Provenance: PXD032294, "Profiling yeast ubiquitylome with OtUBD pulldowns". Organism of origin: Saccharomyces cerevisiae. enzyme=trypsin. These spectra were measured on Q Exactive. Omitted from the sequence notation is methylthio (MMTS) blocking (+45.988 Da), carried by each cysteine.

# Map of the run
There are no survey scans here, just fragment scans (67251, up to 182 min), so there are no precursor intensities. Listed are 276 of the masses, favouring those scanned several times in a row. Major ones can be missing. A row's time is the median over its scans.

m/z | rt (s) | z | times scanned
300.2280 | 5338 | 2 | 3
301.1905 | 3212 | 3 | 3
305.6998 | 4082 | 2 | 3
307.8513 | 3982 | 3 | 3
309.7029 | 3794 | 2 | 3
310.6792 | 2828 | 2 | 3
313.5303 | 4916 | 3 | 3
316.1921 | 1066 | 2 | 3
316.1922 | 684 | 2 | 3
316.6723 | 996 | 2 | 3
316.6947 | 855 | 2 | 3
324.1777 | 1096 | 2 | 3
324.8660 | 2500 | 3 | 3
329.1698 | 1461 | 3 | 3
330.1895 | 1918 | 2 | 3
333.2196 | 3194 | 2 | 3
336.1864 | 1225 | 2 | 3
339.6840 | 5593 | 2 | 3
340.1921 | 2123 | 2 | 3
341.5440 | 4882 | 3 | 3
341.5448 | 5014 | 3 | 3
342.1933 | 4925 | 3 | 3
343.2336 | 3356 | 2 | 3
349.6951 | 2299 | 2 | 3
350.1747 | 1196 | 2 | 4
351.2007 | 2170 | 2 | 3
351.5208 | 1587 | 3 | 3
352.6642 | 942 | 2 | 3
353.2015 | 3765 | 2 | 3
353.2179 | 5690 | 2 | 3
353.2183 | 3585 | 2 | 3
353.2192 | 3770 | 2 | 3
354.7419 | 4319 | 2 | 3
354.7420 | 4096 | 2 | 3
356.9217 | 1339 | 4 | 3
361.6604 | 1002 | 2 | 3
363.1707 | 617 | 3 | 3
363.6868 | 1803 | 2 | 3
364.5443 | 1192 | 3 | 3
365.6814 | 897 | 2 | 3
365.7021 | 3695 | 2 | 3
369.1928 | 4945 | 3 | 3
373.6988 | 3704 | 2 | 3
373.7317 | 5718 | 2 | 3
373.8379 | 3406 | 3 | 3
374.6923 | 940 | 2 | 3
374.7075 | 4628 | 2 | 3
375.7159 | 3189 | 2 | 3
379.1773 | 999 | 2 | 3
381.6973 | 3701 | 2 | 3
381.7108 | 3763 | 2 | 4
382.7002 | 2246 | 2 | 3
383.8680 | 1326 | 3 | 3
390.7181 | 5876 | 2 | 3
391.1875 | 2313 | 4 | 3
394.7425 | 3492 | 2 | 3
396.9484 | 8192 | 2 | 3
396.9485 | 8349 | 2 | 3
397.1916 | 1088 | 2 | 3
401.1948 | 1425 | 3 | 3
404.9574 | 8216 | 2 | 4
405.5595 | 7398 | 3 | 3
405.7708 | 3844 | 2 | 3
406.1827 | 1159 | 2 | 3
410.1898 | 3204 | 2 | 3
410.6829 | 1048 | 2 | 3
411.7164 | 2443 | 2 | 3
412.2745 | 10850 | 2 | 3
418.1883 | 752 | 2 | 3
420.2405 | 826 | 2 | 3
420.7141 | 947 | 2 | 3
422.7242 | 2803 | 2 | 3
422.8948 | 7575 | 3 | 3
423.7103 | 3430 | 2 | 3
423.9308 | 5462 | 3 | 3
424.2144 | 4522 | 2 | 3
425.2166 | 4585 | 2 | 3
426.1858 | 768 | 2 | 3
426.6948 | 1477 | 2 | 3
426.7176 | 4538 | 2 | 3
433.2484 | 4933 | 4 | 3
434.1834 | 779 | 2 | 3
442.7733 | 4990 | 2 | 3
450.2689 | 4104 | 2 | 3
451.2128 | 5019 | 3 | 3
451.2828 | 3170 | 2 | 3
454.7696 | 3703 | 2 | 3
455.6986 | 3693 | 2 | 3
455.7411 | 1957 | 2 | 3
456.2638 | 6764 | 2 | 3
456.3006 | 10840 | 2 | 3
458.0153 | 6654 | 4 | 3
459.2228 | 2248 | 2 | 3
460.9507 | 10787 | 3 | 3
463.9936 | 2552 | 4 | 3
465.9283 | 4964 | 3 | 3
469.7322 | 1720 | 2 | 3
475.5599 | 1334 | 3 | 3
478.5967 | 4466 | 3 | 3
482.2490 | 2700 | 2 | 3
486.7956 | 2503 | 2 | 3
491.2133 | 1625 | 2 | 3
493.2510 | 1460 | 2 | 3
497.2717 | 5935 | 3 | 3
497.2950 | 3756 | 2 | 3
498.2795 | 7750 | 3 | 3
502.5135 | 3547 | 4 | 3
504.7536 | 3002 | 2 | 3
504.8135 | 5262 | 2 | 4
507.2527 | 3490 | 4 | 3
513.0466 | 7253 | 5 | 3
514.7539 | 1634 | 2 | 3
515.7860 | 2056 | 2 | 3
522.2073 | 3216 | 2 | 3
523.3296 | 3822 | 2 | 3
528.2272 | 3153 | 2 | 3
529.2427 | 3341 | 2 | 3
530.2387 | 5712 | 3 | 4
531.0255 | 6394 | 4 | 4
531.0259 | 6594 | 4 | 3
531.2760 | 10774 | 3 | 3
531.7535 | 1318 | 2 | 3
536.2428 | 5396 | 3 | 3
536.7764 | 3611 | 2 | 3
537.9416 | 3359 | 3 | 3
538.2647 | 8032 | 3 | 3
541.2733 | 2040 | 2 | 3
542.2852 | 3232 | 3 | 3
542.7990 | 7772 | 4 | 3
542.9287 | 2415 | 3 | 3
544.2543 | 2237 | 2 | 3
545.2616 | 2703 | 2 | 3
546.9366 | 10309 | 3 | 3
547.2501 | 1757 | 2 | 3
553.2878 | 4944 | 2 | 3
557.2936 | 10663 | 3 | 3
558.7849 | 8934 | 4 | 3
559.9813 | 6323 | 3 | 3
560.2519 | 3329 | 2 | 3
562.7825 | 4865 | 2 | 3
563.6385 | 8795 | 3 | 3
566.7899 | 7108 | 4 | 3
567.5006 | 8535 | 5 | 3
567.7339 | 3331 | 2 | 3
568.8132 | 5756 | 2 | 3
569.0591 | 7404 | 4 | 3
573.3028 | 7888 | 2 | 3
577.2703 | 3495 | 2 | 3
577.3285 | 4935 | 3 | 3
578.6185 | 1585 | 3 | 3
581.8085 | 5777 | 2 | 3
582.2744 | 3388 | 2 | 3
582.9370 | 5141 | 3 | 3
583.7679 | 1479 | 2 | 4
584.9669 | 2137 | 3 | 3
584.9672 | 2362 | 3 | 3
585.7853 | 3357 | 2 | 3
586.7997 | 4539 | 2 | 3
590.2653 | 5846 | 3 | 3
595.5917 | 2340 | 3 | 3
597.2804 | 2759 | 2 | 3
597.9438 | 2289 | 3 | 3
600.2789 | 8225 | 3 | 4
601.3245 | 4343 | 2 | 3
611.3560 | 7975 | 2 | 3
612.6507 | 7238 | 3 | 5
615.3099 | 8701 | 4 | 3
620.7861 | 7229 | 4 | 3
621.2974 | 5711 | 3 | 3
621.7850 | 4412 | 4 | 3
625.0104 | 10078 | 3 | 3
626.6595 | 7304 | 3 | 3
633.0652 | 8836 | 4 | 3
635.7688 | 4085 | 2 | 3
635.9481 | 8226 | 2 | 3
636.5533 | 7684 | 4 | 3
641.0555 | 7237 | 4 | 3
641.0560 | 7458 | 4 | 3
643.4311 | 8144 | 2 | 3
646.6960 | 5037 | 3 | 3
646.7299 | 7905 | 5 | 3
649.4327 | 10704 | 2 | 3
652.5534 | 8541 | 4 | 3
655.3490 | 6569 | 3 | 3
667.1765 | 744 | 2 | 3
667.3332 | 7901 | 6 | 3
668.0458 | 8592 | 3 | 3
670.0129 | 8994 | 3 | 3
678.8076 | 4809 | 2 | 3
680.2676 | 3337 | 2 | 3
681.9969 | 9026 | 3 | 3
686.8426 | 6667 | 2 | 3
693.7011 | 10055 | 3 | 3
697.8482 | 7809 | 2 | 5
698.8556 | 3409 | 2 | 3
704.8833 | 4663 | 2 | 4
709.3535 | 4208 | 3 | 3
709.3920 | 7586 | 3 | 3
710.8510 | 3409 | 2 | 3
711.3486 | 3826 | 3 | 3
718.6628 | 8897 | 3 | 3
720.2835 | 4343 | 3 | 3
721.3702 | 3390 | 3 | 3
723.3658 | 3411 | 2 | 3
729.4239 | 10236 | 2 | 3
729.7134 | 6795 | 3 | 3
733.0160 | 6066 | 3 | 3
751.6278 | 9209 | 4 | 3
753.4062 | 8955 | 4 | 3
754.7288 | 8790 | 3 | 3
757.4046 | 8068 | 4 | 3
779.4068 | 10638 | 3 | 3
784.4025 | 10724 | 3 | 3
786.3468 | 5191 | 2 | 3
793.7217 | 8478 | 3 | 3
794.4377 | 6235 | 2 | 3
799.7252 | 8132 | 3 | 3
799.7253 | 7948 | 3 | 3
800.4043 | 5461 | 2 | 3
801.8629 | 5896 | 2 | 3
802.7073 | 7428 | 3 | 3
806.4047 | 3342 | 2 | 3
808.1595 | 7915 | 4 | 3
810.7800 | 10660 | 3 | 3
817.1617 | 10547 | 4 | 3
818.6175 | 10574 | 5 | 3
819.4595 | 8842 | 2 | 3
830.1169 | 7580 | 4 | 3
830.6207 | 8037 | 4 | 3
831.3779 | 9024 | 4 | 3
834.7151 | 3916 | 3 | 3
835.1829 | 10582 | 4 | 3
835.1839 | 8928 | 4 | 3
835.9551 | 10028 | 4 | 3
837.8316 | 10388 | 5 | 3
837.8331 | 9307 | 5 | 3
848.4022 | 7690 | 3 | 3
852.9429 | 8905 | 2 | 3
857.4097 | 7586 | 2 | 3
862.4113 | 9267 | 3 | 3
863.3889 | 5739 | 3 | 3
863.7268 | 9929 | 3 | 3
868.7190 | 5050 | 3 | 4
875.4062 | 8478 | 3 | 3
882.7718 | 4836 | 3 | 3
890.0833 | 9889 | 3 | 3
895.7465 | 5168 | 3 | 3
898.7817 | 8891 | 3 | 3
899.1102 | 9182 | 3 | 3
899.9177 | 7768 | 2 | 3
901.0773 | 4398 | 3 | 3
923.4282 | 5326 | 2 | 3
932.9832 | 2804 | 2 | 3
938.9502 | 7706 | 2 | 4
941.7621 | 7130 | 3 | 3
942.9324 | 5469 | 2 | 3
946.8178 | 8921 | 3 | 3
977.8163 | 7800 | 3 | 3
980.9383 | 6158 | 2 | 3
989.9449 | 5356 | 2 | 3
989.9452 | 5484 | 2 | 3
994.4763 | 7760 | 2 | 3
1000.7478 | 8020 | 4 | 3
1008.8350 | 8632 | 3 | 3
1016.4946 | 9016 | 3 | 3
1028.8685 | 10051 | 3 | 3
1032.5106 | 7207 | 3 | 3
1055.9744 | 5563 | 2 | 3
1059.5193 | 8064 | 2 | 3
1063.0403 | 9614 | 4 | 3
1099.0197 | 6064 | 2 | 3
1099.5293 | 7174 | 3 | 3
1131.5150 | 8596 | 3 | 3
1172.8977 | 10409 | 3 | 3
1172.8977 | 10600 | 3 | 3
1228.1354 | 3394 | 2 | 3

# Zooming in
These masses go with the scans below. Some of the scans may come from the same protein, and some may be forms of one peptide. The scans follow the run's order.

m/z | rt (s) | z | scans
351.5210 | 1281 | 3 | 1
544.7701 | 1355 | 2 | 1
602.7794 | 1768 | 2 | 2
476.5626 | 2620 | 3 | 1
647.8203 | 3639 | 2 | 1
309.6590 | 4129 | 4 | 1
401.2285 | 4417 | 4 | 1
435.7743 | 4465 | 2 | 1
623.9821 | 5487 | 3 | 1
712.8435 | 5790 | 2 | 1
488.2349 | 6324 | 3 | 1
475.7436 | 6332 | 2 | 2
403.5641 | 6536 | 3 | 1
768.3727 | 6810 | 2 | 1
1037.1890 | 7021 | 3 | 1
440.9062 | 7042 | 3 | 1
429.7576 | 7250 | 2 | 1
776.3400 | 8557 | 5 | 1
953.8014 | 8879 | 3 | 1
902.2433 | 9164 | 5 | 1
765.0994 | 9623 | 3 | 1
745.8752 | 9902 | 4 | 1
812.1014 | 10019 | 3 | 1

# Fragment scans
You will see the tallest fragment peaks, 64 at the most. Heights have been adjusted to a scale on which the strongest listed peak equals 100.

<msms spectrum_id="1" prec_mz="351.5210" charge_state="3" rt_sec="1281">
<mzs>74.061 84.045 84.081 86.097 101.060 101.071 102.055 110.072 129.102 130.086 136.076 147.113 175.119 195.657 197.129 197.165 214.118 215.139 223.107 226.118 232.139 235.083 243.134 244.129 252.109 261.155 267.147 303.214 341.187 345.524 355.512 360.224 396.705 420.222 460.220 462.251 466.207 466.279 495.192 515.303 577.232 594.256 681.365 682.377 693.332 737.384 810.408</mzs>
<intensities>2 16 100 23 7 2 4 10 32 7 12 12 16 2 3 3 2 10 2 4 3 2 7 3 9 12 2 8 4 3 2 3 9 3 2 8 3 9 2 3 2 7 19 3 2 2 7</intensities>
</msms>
Explained peaks: 147.113 is y1+ +K, 74.061 is y1++, 261.155 is y2+ +N, 360.224 is y3+ +V, 420.222 is y7++, 214.118 is b2+ +VN, 466.207 is b4+ +HD, 594.256 is b5+ +Q, 693.332 is b6+ +V, 396.705 is b7++ +V, 129.102 is y1-H2O+, 130.086 is y1-NH3+, 244.129 is y2-NH3+, 577.232 is b5-NH3+, 345.524 is parent-H2O+++, 84.045 is imm(Q-NH3), 84.081 is imm(K-NH3), 101.071 is imm(Q), 110.072 is imm(H)
Sequence: VNHDQVVNK (0.99)

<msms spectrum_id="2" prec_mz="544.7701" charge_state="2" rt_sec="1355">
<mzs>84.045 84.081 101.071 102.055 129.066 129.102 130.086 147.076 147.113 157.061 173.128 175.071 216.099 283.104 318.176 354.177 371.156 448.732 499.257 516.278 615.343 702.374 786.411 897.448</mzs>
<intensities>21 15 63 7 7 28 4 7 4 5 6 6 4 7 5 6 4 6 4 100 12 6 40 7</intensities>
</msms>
Explained peaks: 147.113 is y1+ +K, 318.176 is y3+ +GN, 516.278 is y5+ +PT, 615.343 is y6+ +V, 786.411 is y8+ +GN, 175.071 is b2+ +SS, 129.102 is y1-H2O+, 130.086 is y1-NH3+, 897.448 is y9-NH3+, 448.732 is y9-H2O++, 157.061 is b2-H2O+, 147.076 is a2+, 216.099 is internal SQ, 84.045 is imm(Q-NH3), 84.081 is imm(K-NH3), 101.071 is imm(Q)
Sequence: SSQGNVPTGNK (0.99)

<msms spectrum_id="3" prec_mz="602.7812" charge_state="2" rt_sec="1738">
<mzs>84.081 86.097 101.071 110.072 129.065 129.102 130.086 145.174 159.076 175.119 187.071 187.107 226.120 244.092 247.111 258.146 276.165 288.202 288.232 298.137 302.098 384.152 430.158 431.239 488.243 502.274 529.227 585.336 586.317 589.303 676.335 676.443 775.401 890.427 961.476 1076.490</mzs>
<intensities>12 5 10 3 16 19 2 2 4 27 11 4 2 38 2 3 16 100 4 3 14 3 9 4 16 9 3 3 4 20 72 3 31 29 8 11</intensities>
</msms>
Explained peaks: 175.119 is y1+ +R, 431.239 is y3+ +QQ, 502.274 is y4+ +A, 589.303 is y5+ +S, 676.335 is y6+ +S, 775.401 is y7+ +V, 890.427 is y8+ +D, 961.476 is y9+ +A, 1076.490 is y10+ +D, 129.065 is b2+ +GA, 244.092 is b3+ +D, 430.158 is b5+ +AD, 529.227 is b6+ +V, 101.071 is a2+, 159.076 is internal SA, 187.071 is internal AD, 187.107 is internal VS, 302.098 is internal DAD
Sequence: GADADVSSAQQR (0.99)

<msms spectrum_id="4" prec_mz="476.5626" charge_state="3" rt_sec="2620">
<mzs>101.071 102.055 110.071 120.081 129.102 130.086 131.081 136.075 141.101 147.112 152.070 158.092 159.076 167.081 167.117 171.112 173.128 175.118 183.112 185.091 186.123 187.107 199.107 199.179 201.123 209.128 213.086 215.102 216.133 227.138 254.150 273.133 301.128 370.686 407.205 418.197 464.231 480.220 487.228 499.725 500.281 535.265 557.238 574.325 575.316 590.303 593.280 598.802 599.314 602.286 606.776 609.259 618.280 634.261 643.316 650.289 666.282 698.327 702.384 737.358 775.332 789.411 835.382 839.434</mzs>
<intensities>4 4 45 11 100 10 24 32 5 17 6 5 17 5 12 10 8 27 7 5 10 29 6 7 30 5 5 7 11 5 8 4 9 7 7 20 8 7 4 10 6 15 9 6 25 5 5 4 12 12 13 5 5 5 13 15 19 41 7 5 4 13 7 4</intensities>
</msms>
Explained peaks: 175.118 is y1+ +R, 407.205 is y3+ +TM, 535.265 is y4+ +Q, 698.327 is y5+ +Y, 835.382 is y6+ +H, 418.197 is y6++, 499.725 is y7++ +Y, 557.238 is y8++ +D, 606.776 is y9++ +V, 216.133 is b2+ +SK, 158.092 is y1-NH3+, 199.107 is b2-NH3+, 618.280 is b10-H2O++, 101.071 is imm(Q), 110.071 is imm(H), 136.075 is imm(Y)
Sequence: SKVDYHYQTMR (0.95)

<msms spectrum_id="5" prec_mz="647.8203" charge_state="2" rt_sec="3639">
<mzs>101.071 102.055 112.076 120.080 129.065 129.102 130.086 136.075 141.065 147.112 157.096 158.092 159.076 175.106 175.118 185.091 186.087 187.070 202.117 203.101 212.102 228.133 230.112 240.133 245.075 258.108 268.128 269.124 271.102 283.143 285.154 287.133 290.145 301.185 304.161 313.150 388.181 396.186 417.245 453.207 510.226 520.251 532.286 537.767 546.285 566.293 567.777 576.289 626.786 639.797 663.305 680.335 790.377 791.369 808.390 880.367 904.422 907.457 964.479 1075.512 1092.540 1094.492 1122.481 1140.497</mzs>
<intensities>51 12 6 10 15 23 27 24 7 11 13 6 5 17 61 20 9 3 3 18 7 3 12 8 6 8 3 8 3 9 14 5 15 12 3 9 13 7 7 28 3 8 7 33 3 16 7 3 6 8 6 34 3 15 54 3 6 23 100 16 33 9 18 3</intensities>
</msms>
Explained peaks: 175.118 is y1+ +R, 290.145 is y2+ +D, 453.207 is y3+ +Y, 566.293 is y4+ +L, 680.335 is y5+ +N, 808.390 is y6+ +Q, 907.457 is y7+ +V, 964.479 is y8+ +G, 1092.540 is y9+ +Q, 203.101 is b2+ +TT, 388.181 is b4+ +QG, 158.092 is y1-NH3+, 663.305 is y5-NH3+, 790.377 is y6-H2O+, 791.369 is y6-NH3+, 396.186 is y6-NH3++, 1075.512 is y9-NH3+, 537.767 is y9-H2O++, 185.091 is b2-H2O+, 313.150 is b3-H2O+, 175.106 is a2+, 129.102 is internal GV-CO, 157.096 is internal GV, 186.087 is internal QG, 202.117 is internal TQ-CO, 212.102 is internal TQ-H2O, 228.133 is internal VQ, 230.112 is internal TQ, 269.124 is internal TQG-H2O, 285.154 is internal QGV, 287.133 is internal TQG, 101.071 is imm(Q), 136.075 is imm(Y)
Sequence: TTQGVQNLYDR (0.99)

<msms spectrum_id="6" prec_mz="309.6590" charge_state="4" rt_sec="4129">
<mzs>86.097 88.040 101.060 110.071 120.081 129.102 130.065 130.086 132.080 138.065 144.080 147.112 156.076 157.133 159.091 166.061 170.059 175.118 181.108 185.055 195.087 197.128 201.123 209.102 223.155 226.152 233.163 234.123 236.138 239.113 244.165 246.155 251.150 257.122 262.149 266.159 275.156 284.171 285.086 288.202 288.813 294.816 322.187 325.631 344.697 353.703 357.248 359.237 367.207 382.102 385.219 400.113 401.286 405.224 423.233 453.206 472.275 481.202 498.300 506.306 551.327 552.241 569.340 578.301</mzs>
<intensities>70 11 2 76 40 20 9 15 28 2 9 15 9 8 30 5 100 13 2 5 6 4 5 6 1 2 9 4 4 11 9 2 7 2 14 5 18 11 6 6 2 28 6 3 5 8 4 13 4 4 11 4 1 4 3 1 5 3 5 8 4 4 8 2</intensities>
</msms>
Explained peaks: 147.112 is y1+ +K, 284.171 is y2+ +H, 385.219 is y3+ +T, 498.300 is y4+ +L, 569.340 is y5+ +A, 353.703 is y6++ +H, 236.138 is y6+++, 129.102 is y1-H2O+, 130.086 is y1-NH3+, 266.159 is y2-H2O+, 367.207 is y3-H2O+, 551.327 is y5-H2O+, 344.697 is y6-H2O++, 322.187 is internal LHA, 423.233 is internal HALT, 481.202 is internal DDLH, 86.097 is imm(L/I), 88.040 is imm(D), 110.071 is imm(H), 159.091 is imm(W)
Sequence: WDDLHALTHK (0.99)

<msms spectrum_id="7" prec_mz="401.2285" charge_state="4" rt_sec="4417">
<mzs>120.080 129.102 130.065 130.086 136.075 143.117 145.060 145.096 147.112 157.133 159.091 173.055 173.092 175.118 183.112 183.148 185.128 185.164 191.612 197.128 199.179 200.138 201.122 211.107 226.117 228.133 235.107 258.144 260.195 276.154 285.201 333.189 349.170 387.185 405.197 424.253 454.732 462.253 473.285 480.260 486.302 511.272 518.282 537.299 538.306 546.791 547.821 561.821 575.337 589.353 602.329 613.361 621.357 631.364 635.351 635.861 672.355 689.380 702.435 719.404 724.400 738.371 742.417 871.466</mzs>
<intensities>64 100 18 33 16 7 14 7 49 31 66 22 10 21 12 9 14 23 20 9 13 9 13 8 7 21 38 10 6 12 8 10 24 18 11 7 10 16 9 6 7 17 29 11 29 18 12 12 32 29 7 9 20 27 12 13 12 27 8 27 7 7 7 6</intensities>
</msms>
Explained peaks: 147.112 is y1+ +K, 333.189 is y2+ +W, 480.260 is y3+ +F, 473.285 is y7++, 602.329 is y9++ +EE, 285.201 is b2+ +RK, 561.821 is b9++, 635.351 is b10++ +F, 129.102 is y1-H2O+, 130.086 is y1-NH3+, 191.612 is b3-NH3++, 120.080 is imm(F), 159.091 is imm(W)
Sequence: RKNEEVRPIFWK (0.99)

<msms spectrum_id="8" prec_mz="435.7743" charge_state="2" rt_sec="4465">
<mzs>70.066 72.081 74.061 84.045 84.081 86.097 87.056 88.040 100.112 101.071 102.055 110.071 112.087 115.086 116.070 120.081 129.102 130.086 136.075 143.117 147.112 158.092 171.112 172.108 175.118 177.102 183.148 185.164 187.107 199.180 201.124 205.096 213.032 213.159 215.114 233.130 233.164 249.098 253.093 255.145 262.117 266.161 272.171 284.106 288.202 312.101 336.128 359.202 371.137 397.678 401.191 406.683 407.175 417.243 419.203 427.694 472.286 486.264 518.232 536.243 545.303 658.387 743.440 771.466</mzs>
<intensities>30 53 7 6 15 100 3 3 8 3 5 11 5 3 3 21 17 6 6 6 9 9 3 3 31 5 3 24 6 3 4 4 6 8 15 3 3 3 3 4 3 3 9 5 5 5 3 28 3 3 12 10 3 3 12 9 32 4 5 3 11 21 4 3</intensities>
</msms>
Explained peaks: 175.118 is y1+ +R, 288.202 is y2+ +L, 417.243 is y3+ +E, 545.303 is y4+ +Q, 658.387 is y5+ +I, 771.466 is y6+ +I, 213.159 is b2+ +VI, 158.092 is y1-NH3+, 185.164 is a2+, 72.081 is imm(V), 84.045 is imm(E-H2O), 86.097 is imm(L/I), 101.071 is imm(Q), 102.055 is imm(E), 112.087 is imm(R-NH3)
Sequence: VIIQELR (0.99)

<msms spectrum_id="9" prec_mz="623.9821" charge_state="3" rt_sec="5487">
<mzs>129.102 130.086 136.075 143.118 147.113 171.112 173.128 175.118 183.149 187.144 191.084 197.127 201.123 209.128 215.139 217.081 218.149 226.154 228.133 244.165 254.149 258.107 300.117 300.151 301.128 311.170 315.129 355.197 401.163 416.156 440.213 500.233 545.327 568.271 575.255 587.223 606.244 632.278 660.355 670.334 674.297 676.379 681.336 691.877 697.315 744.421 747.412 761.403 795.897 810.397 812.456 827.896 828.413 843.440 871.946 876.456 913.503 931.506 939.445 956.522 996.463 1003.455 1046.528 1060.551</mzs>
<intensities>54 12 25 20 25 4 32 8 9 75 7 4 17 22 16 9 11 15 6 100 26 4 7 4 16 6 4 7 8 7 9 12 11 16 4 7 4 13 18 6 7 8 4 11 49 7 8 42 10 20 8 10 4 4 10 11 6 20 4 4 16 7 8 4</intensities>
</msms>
Explained peaks: 147.113 is y1+ +K, 244.165 is y2+ +P, 674.297 is y6+, 1003.455 is y9+ +SEL, 301.128 is b2+ +YH, 416.156 is b3+ +D, 129.102 is y1-H2O+, 130.086 is y1-NH3+, 226.154 is y2-H2O+, 355.197 is y3-H2O+, 136.075 is imm(Y)
Sequence: YHDPIKLSELEGDEPK (0.90)

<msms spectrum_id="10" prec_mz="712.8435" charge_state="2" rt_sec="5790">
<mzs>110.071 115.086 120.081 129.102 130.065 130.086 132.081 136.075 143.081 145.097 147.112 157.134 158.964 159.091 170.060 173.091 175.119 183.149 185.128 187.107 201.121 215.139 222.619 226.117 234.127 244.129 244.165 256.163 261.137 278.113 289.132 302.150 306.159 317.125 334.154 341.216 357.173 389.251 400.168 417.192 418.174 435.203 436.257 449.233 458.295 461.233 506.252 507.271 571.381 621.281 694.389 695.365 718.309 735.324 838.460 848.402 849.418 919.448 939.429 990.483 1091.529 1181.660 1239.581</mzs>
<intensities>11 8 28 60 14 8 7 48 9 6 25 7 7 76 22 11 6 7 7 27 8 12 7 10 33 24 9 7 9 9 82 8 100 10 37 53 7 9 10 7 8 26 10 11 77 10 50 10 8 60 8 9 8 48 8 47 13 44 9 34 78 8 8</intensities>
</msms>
Explained peaks: 147.112 is y1+ +K, 449.233 is y4+ +STN, 506.252 is y5+ +G, 621.281 is y6+ +N(deam), 735.324 is y7+ +N, 848.402 is y8+ +L, 990.483 is y10+ +AA, 1091.529 is y11+ +T, 334.154 is b2+ +WF, 435.203 is b3+ +T, 129.102 is y1-H2O+, 130.086 is y1-NH3+, 244.129 is y2-NH3+, 417.192 is b3-H2O+, 306.159 is a2+, 115.086 is internal AA-CO, 143.081 is internal AA, 145.097 is internal TA-CO, 157.134 is internal AL-CO, 173.091 is internal TA, 185.128 is internal AL, 256.163 is internal AAL, 120.081 is imm(F), 159.091 is imm(W)
Sequence: WFTAALNN(deam)GSTNK (0.99)

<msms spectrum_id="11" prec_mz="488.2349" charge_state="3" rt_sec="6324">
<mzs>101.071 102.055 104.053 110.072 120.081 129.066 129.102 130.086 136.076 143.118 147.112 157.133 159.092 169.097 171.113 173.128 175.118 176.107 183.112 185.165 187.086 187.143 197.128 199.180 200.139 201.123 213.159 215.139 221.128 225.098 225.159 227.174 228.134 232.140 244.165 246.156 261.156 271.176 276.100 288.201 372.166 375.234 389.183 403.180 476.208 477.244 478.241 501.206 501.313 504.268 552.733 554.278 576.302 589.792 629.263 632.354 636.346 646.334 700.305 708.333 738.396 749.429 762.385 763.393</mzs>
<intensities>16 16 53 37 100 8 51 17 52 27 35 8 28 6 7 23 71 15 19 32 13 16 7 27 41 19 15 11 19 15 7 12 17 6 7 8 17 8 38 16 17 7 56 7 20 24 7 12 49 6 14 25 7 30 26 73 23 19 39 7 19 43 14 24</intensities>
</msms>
Explained peaks: 175.118 is y1+ +R, 288.201 is y2+ +I, 501.313 is y4+ +NV, 632.354 is y5+ +M, 763.393 is y6+ +M, 225.098 is b2+ +SH, 372.166 is b3+ +F, 501.206 is b4+ +E, 629.263 is b5+ +Q, 700.305 is b6+ +A, 271.176 is y2-NH3+, 101.071 is imm(Q), 102.055 is imm(E), 104.053 is imm(M), 110.072 is imm(H), 120.081 is imm(F)
Sequence: SHFEQAMMNVIR (0.99)

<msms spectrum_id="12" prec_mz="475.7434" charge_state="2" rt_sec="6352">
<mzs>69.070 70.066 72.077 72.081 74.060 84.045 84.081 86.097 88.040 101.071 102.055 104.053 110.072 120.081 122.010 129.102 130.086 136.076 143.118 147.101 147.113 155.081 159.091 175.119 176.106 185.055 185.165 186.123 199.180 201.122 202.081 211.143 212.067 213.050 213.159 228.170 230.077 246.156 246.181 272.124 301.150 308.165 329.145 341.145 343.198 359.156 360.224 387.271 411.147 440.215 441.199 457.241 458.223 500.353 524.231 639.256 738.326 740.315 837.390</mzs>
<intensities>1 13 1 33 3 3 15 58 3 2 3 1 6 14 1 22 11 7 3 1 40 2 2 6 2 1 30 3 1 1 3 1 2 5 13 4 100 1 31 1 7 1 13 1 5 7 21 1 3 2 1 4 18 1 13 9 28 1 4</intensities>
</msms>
Explained peaks: 175.119 is y1+ +R, 411.147 is y3+ +SC, 524.231 is y4+ +L, 639.256 is y5+ +D, 738.326 is y6+ +V, 837.390 is y7+ +V, 213.159 is b2+ +IV, 185.165 is a2+, 72.081 is imm(V), 86.097 is imm(L/I), 88.040 is imm(D)
Sequence: IVVDLSCR (0.99)

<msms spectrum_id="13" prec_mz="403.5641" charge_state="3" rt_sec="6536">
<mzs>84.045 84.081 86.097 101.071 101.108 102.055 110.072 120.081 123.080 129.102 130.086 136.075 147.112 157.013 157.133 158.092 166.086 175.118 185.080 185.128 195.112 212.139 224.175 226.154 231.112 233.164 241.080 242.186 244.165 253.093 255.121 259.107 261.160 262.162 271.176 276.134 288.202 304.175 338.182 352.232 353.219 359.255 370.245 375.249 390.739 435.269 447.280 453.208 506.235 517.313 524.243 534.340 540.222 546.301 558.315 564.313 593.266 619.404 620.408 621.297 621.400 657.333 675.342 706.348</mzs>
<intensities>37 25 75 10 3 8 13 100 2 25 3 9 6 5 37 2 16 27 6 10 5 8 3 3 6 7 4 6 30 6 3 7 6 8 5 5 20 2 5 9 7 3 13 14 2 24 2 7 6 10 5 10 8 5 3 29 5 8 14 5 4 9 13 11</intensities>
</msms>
Explained peaks: 175.118 is y1+ +R, 288.202 is y2+ +L, 435.269 is y3+ +F, 564.313 is y4+ +E, 242.186 is b2+ +KL, 370.245 is b3+ +Q, 517.313 is b4+ +F, 158.092 is y1-NH3+, 271.176 is y2-NH3+, 546.301 is y4-H2O+, 675.342 is y5-NH3+, 224.175 is b2-H2O+, 352.232 is b3-H2O+, 353.219 is b3-NH3+, 101.108 is a1+, 233.164 is internal FL-CO, 261.160 is internal FL, 276.134 is internal QF, 84.045 is imm(E-H2O), 84.081 is imm(K-NH3), 86.097 is imm(L/I), 101.071 is imm(Q), 102.055 is imm(E), 120.081 is imm(F)
Sequence: KLQFQEFLR (0.99)

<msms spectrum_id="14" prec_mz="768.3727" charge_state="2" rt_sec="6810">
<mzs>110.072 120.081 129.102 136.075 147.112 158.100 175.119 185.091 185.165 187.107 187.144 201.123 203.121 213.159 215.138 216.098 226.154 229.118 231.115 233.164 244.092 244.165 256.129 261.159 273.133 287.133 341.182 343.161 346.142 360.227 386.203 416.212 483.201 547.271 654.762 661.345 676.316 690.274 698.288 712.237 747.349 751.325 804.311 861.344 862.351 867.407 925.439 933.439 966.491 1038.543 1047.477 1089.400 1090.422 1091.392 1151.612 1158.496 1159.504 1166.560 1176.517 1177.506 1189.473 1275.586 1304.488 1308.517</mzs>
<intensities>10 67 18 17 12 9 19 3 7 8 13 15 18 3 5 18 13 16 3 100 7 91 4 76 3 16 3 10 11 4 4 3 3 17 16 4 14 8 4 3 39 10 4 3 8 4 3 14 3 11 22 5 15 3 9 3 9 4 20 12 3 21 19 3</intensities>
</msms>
Explained peaks: 147.112 is y1+ +K, 244.165 is y2+ +P, 547.271 is y5+ +STD, 676.316 is y6+ +E, 747.349 is y7+ +A, 933.439 is y8+ +W, 1047.477 is y9+ +N, 1176.517 is y10+ +E, 1275.586 is y11+ +V, 261.159 is b2+ +FL, 360.227 is b3+ +V, 129.102 is y1-H2O+, 226.154 is y2-H2O+, 341.182 is y3-H2O+, 1158.496 is y10-H2O+, 233.164 is a2+, 185.165 is internal LV-CO, 201.123 is internal VE-CO, 213.159 is internal LV, 216.098 is internal EN-CO, 229.118 is internal VE, 244.092 is internal EN, 343.161 is internal VEN, 120.081 is imm(F)
Sequence: FLVENWAESTDPK (0.99)

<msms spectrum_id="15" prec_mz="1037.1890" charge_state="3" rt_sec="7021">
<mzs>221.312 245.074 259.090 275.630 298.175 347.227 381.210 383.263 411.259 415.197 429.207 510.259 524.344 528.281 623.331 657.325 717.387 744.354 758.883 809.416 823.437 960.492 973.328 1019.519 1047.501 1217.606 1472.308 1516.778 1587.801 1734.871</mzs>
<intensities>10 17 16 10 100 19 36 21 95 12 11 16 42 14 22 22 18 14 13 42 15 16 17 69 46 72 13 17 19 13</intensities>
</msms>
Explained peaks: no assignments
Sequence: no reliable match

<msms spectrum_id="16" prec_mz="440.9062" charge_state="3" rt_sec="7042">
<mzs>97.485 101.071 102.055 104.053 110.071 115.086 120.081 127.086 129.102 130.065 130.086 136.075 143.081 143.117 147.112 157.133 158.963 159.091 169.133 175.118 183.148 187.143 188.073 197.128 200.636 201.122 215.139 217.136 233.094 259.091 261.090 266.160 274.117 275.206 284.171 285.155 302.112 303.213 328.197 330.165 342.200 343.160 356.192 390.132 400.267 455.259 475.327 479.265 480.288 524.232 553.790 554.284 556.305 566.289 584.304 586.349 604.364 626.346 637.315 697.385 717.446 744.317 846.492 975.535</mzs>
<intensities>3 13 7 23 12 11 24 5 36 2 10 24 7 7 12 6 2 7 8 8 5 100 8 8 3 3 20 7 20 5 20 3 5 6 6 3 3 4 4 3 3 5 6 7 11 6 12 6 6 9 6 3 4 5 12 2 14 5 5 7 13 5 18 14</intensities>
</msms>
Explained peaks: 147.112 is y1+ +K, 275.206 is y2+ +K, 475.327 is y4+ +SL, 604.364 is y5+ +E, 717.446 is y6+ +I, 846.492 is y7+ +E, 975.535 is y8+ +E, 553.790 is y9++ +M, 215.139 is b2+ +TL, 129.102 is y1-H2O+, 130.086 is y1-NH3+, 586.349 is y5-H2O+, 479.265 is y8-H2O++, 197.128 is b2-H2O+, 187.143 is a2+, 201.122 is internal SL, 233.094 is internal ME-CO, 259.091 is internal EE, 261.090 is internal ME, 330.165 is internal IES, 390.132 is internal MEE, 102.055 is imm(E), 104.053 is imm(M)
Sequence: TLMEEIESLKK (0.99)

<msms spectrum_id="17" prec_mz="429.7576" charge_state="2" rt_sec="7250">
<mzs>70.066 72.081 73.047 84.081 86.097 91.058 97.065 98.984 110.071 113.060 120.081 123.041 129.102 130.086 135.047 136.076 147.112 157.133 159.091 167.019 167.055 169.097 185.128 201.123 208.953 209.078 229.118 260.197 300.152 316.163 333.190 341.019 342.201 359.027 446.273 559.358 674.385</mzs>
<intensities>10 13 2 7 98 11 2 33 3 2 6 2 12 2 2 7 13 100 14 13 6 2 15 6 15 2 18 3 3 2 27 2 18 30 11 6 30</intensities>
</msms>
Explained peaks: 147.112 is y1+ +K, 333.190 is y2+ +W, 446.273 is y3+ +L, 559.358 is y4+ +L, 674.385 is y5+ +D, 185.128 is b2+ +AI, 300.152 is b3+ +D, 129.102 is y1-H2O+, 130.086 is y1-NH3+, 316.163 is y2-NH3+, 157.133 is a2+, 201.123 is internal ID-CO, 229.118 is internal ID, 342.201 is internal IDL, 84.081 is imm(K-NH3), 86.097 is imm(L/I), 159.091 is imm(W)
Sequence: AIDLLWK (0.99)

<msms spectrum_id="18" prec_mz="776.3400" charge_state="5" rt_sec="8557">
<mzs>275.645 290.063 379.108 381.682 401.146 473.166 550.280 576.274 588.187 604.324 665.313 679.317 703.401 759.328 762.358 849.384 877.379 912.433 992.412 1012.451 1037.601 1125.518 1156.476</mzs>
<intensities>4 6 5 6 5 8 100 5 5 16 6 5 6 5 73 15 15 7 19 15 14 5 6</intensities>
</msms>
Explained peaks: 550.280 is y4+, 275.645 is y4++, 665.313 is y5+ +D, 762.358 is y6+ +P, 381.682 is y6++, 877.379 is y7+ +D, 992.412 is y8+ +D, 379.108 is b4+, 290.063 is b3-H2O+
Sequence: ASCAFYPHGLGHM(ox)LGLDVHDVGGNPNYDDPDPMFR with an M+1 precursor (0.50)

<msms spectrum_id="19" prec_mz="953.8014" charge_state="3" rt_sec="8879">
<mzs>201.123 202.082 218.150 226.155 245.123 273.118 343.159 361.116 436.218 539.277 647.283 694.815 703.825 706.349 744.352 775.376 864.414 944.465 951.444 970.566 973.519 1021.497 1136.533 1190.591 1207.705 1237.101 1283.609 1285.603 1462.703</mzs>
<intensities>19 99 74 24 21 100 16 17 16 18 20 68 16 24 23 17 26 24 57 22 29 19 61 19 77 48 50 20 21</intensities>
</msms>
Explained peaks: no assignments
Sequence: not identified

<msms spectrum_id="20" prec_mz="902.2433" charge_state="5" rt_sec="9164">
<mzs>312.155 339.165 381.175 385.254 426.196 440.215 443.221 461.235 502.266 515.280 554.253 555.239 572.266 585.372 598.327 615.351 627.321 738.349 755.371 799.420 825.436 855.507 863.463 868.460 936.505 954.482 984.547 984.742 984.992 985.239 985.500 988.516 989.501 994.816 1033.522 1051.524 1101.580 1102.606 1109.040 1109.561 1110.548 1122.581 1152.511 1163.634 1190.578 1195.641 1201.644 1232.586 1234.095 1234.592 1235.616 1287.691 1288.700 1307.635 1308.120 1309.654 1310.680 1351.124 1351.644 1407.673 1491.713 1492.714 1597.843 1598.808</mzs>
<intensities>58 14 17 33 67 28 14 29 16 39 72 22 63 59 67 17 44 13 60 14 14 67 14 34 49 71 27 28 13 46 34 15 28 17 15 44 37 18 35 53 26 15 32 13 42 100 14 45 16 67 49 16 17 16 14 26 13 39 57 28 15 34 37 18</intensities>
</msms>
Explained peaks: 627.321 is y5+, 755.371 is y6+ +Q, 868.460 is y7+ +L, 1597.843 is y13+, 799.420 is y13++, 863.463 is y14++ +K, 1051.524 is y18++, 1109.040 is y19++ +D, 1190.578 is y20++ +Y, 1234.095 is y21++ +S, 1307.635 is y22++ +F, 1351.124 is y23++ +S, 1407.673 is y24++ +L, 1491.713 is y26++ +PA, 994.816 is y26+++, 572.266 is b5+, 312.155 is b3-H2O+, 426.196 is b4-H2O+, 554.253 is b5-H2O+, 555.239 is b5-NH3+, 738.349 is b7-H2O+, 440.215 is internal PVNE, 443.221 is internal SLNQ, 515.280 is internal PSTTK
Sequence: ESLNQPSTTKPVNEPALSFSYDSSSDKPLYDQLLQHLDSR (0.90)

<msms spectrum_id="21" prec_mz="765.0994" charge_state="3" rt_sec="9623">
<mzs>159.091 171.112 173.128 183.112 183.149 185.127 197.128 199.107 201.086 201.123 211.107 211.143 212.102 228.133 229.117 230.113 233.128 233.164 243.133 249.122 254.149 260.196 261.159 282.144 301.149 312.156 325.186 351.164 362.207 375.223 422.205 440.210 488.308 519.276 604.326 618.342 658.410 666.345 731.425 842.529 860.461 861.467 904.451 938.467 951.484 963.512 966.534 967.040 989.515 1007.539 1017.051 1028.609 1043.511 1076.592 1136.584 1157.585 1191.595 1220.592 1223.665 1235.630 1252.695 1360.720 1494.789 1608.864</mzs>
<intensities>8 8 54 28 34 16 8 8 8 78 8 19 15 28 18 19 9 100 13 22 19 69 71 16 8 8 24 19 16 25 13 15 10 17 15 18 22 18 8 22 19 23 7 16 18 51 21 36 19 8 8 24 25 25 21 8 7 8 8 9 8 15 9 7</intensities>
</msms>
Explained peaks: 260.196 is y2+ +LK, 375.223 is y3+ +D, 488.308 is y4+ +I, 658.410 is y6+ +GI, 842.529 is y8+ +AL, 1028.609 is y9+ +W, 1252.695 is y11+ +SH, 1494.789 is y13+ +NQ, 861.467 is y15++ +NL, 966.534 is y17++ +PI, 1017.051 is y18++ +T, 261.159 is b2+ +IF, 362.207 is b3+ +T, 618.342 is y11-NH3++, 233.164 is a2+, 325.186 is internal PIN, 159.091 is imm(W), 967.040 is y17++ isotope
Sequence: IFTPINLNQSHWALGIIDLK (0.90)

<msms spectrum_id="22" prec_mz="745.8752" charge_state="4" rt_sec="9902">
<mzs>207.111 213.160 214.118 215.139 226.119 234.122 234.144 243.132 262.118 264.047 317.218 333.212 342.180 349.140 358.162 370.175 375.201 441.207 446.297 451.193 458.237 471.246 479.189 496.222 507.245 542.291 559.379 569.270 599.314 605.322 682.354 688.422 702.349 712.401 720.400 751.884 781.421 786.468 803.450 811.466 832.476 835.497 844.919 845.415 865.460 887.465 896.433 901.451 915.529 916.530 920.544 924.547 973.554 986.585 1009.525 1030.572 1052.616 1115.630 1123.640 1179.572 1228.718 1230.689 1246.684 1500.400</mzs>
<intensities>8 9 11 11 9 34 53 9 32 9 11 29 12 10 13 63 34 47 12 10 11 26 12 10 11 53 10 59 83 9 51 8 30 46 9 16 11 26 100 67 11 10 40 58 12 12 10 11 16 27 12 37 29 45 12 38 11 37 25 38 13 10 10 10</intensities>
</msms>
Explained peaks: 234.144 is y2+ +SK, 333.212 is y3+ +V, 446.297 is y4+ +L, 559.379 is y5+ +L, 688.422 is y6+ +E, 803.450 is y7+ +D, 916.530 is y8+ +I, 973.554 is y9+ +G, 1030.572 is y10+ +G, 1179.572 is y11+ +C, 1009.525 is b8+, 702.349 is b12++, 751.884 is b13++ +V, 844.919 is b15++ +EG, 901.451 is b16++ +L, 215.139 is y4-NH3++, 375.201 is b3-H2O+, 264.047 is internal CGG, 358.162 is internal IDE, 471.246 is internal IDEL, 845.415 is b15++ isotope
Sequence: KYTNEFLIHAADVEGLCGGIDELLVSK (0.99)

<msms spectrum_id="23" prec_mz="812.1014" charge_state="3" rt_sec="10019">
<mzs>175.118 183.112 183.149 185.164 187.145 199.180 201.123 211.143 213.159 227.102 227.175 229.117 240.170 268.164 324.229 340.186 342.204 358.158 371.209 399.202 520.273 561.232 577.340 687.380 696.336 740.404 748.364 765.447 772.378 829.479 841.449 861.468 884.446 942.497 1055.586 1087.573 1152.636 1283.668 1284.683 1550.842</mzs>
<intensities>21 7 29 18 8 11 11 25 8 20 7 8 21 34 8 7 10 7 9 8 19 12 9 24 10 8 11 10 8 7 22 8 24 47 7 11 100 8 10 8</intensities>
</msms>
Explained peaks: 175.118 is y1+ +R, 577.340 is y5+, 740.404 is y6+ +Y, 841.449 is y7+ +T, 942.497 is y8+ +T, 1055.586 is y9+ +I, 1152.636 is y10+ +P, 1283.668 is y11+ +M, 1550.842 is y14+ +PGI, 561.232 is b6+, 884.446 is b9+ +PII, 183.149 is internal PI-CO, 199.180 is internal II-CO, 211.143 is internal PI, 227.175 is internal II, 268.164 is internal IPG, 399.202 is internal PGIM, 1284.683 is y11+ isotope
Sequence: AAGM(ox)DVPIIPGIMPITTYAAFLR (0.90)

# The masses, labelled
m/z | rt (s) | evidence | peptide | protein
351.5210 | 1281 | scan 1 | VNHDQVVNK | TRM44
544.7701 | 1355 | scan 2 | SSQGNVPTGNK | STE12
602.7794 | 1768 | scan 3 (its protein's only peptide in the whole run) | GADADVSSAQQR | VID30 (rests on one peptide)
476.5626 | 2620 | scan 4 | SKVDYHYQTMR | POP2
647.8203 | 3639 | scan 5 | TTQGVQNLYDR | MET13
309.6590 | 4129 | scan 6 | WDDLHALTHK | YFR006W
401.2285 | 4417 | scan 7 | RKNEEVRPIFWK | MET13
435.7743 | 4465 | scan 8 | VIIQELR | PRP28
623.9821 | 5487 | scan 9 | YHDPIKLSELEGDEPK | NAM9
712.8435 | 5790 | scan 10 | WFTAALNN(deam)GSTNK | NAT1
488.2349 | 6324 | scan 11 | SHFEQAMMNVIR | TRM44
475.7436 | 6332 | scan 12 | IVVDLSCR | HIS6
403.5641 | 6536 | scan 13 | KLQFQEFLR | NAM9
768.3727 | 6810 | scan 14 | FLVENWAESTDPK | TRM44
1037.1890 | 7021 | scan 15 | unassigned | -
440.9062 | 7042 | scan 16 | TLMEEIESLKK | MLP2
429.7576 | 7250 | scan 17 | AIDLLWK | PRP28
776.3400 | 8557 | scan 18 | ASCAFYPHGLGHM(ox)LGLDVHDVGGNPNYDDPDPMFR with an M+1 precursor (uncertain) | YFR006W, if the peptide is right
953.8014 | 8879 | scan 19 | unassigned | -
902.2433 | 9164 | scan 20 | ESLNQPSTTKPVNEPALSFSYDSSSDKPLYDQLLQHLDSR | STE12
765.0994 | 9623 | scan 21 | IFTPINLNQSHWALGIIDLK | ULP1
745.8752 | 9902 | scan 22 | KYTNEFLIHAADVEGLCGGIDELLVSK | HIS6
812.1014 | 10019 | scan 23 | AAGM(ox)DVPIIPGIMPITTYAAFLR | MET13

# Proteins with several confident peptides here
- Scans 1, 11 and 14: 3 peptides of tRNA (uracil-O(2)-)-methyltransferase (TRM44, Q02648). These scans cover residues 50-61, 252-260 and 277-289 of its 567 residues.
- Scans 2 and 20: 2 peptides of Protein STE12 (STE12, P13574). These scans cover residues 176-215 and 590-600 of its 688 residues.
- Scans 5, 7 and 23: 3 peptides of Methylenetetrahydrofolate reductase 2 (MET13, P53128). These scans cover residues 28-38, 206-228 and 324-335 of its 600 residues.
- Scans 8 and 17: 2 peptides of Pre-mRNA-splicing ATP-dependent RNA helicase PRP28 (PRP28, P23394). These scans cover residues 115-121 and 187-193 of its 588 residues.
- Scans 9 and 13: 2 peptides of Small ribosomal subunit protein uS4m (NAM9, P27929). These scans cover residues 214-222 and 382-397 of its 486 residues.
- Scans 12 and 22: 2 peptides of 1-(5-phosphoribosyl)-5-[(5-phosphoribosylamino)methylideneamino] imidazole-4-carboxamide isomerase (HIS6, P40545). These scans cover residues 131-138 and 170-196 of its 261 residues.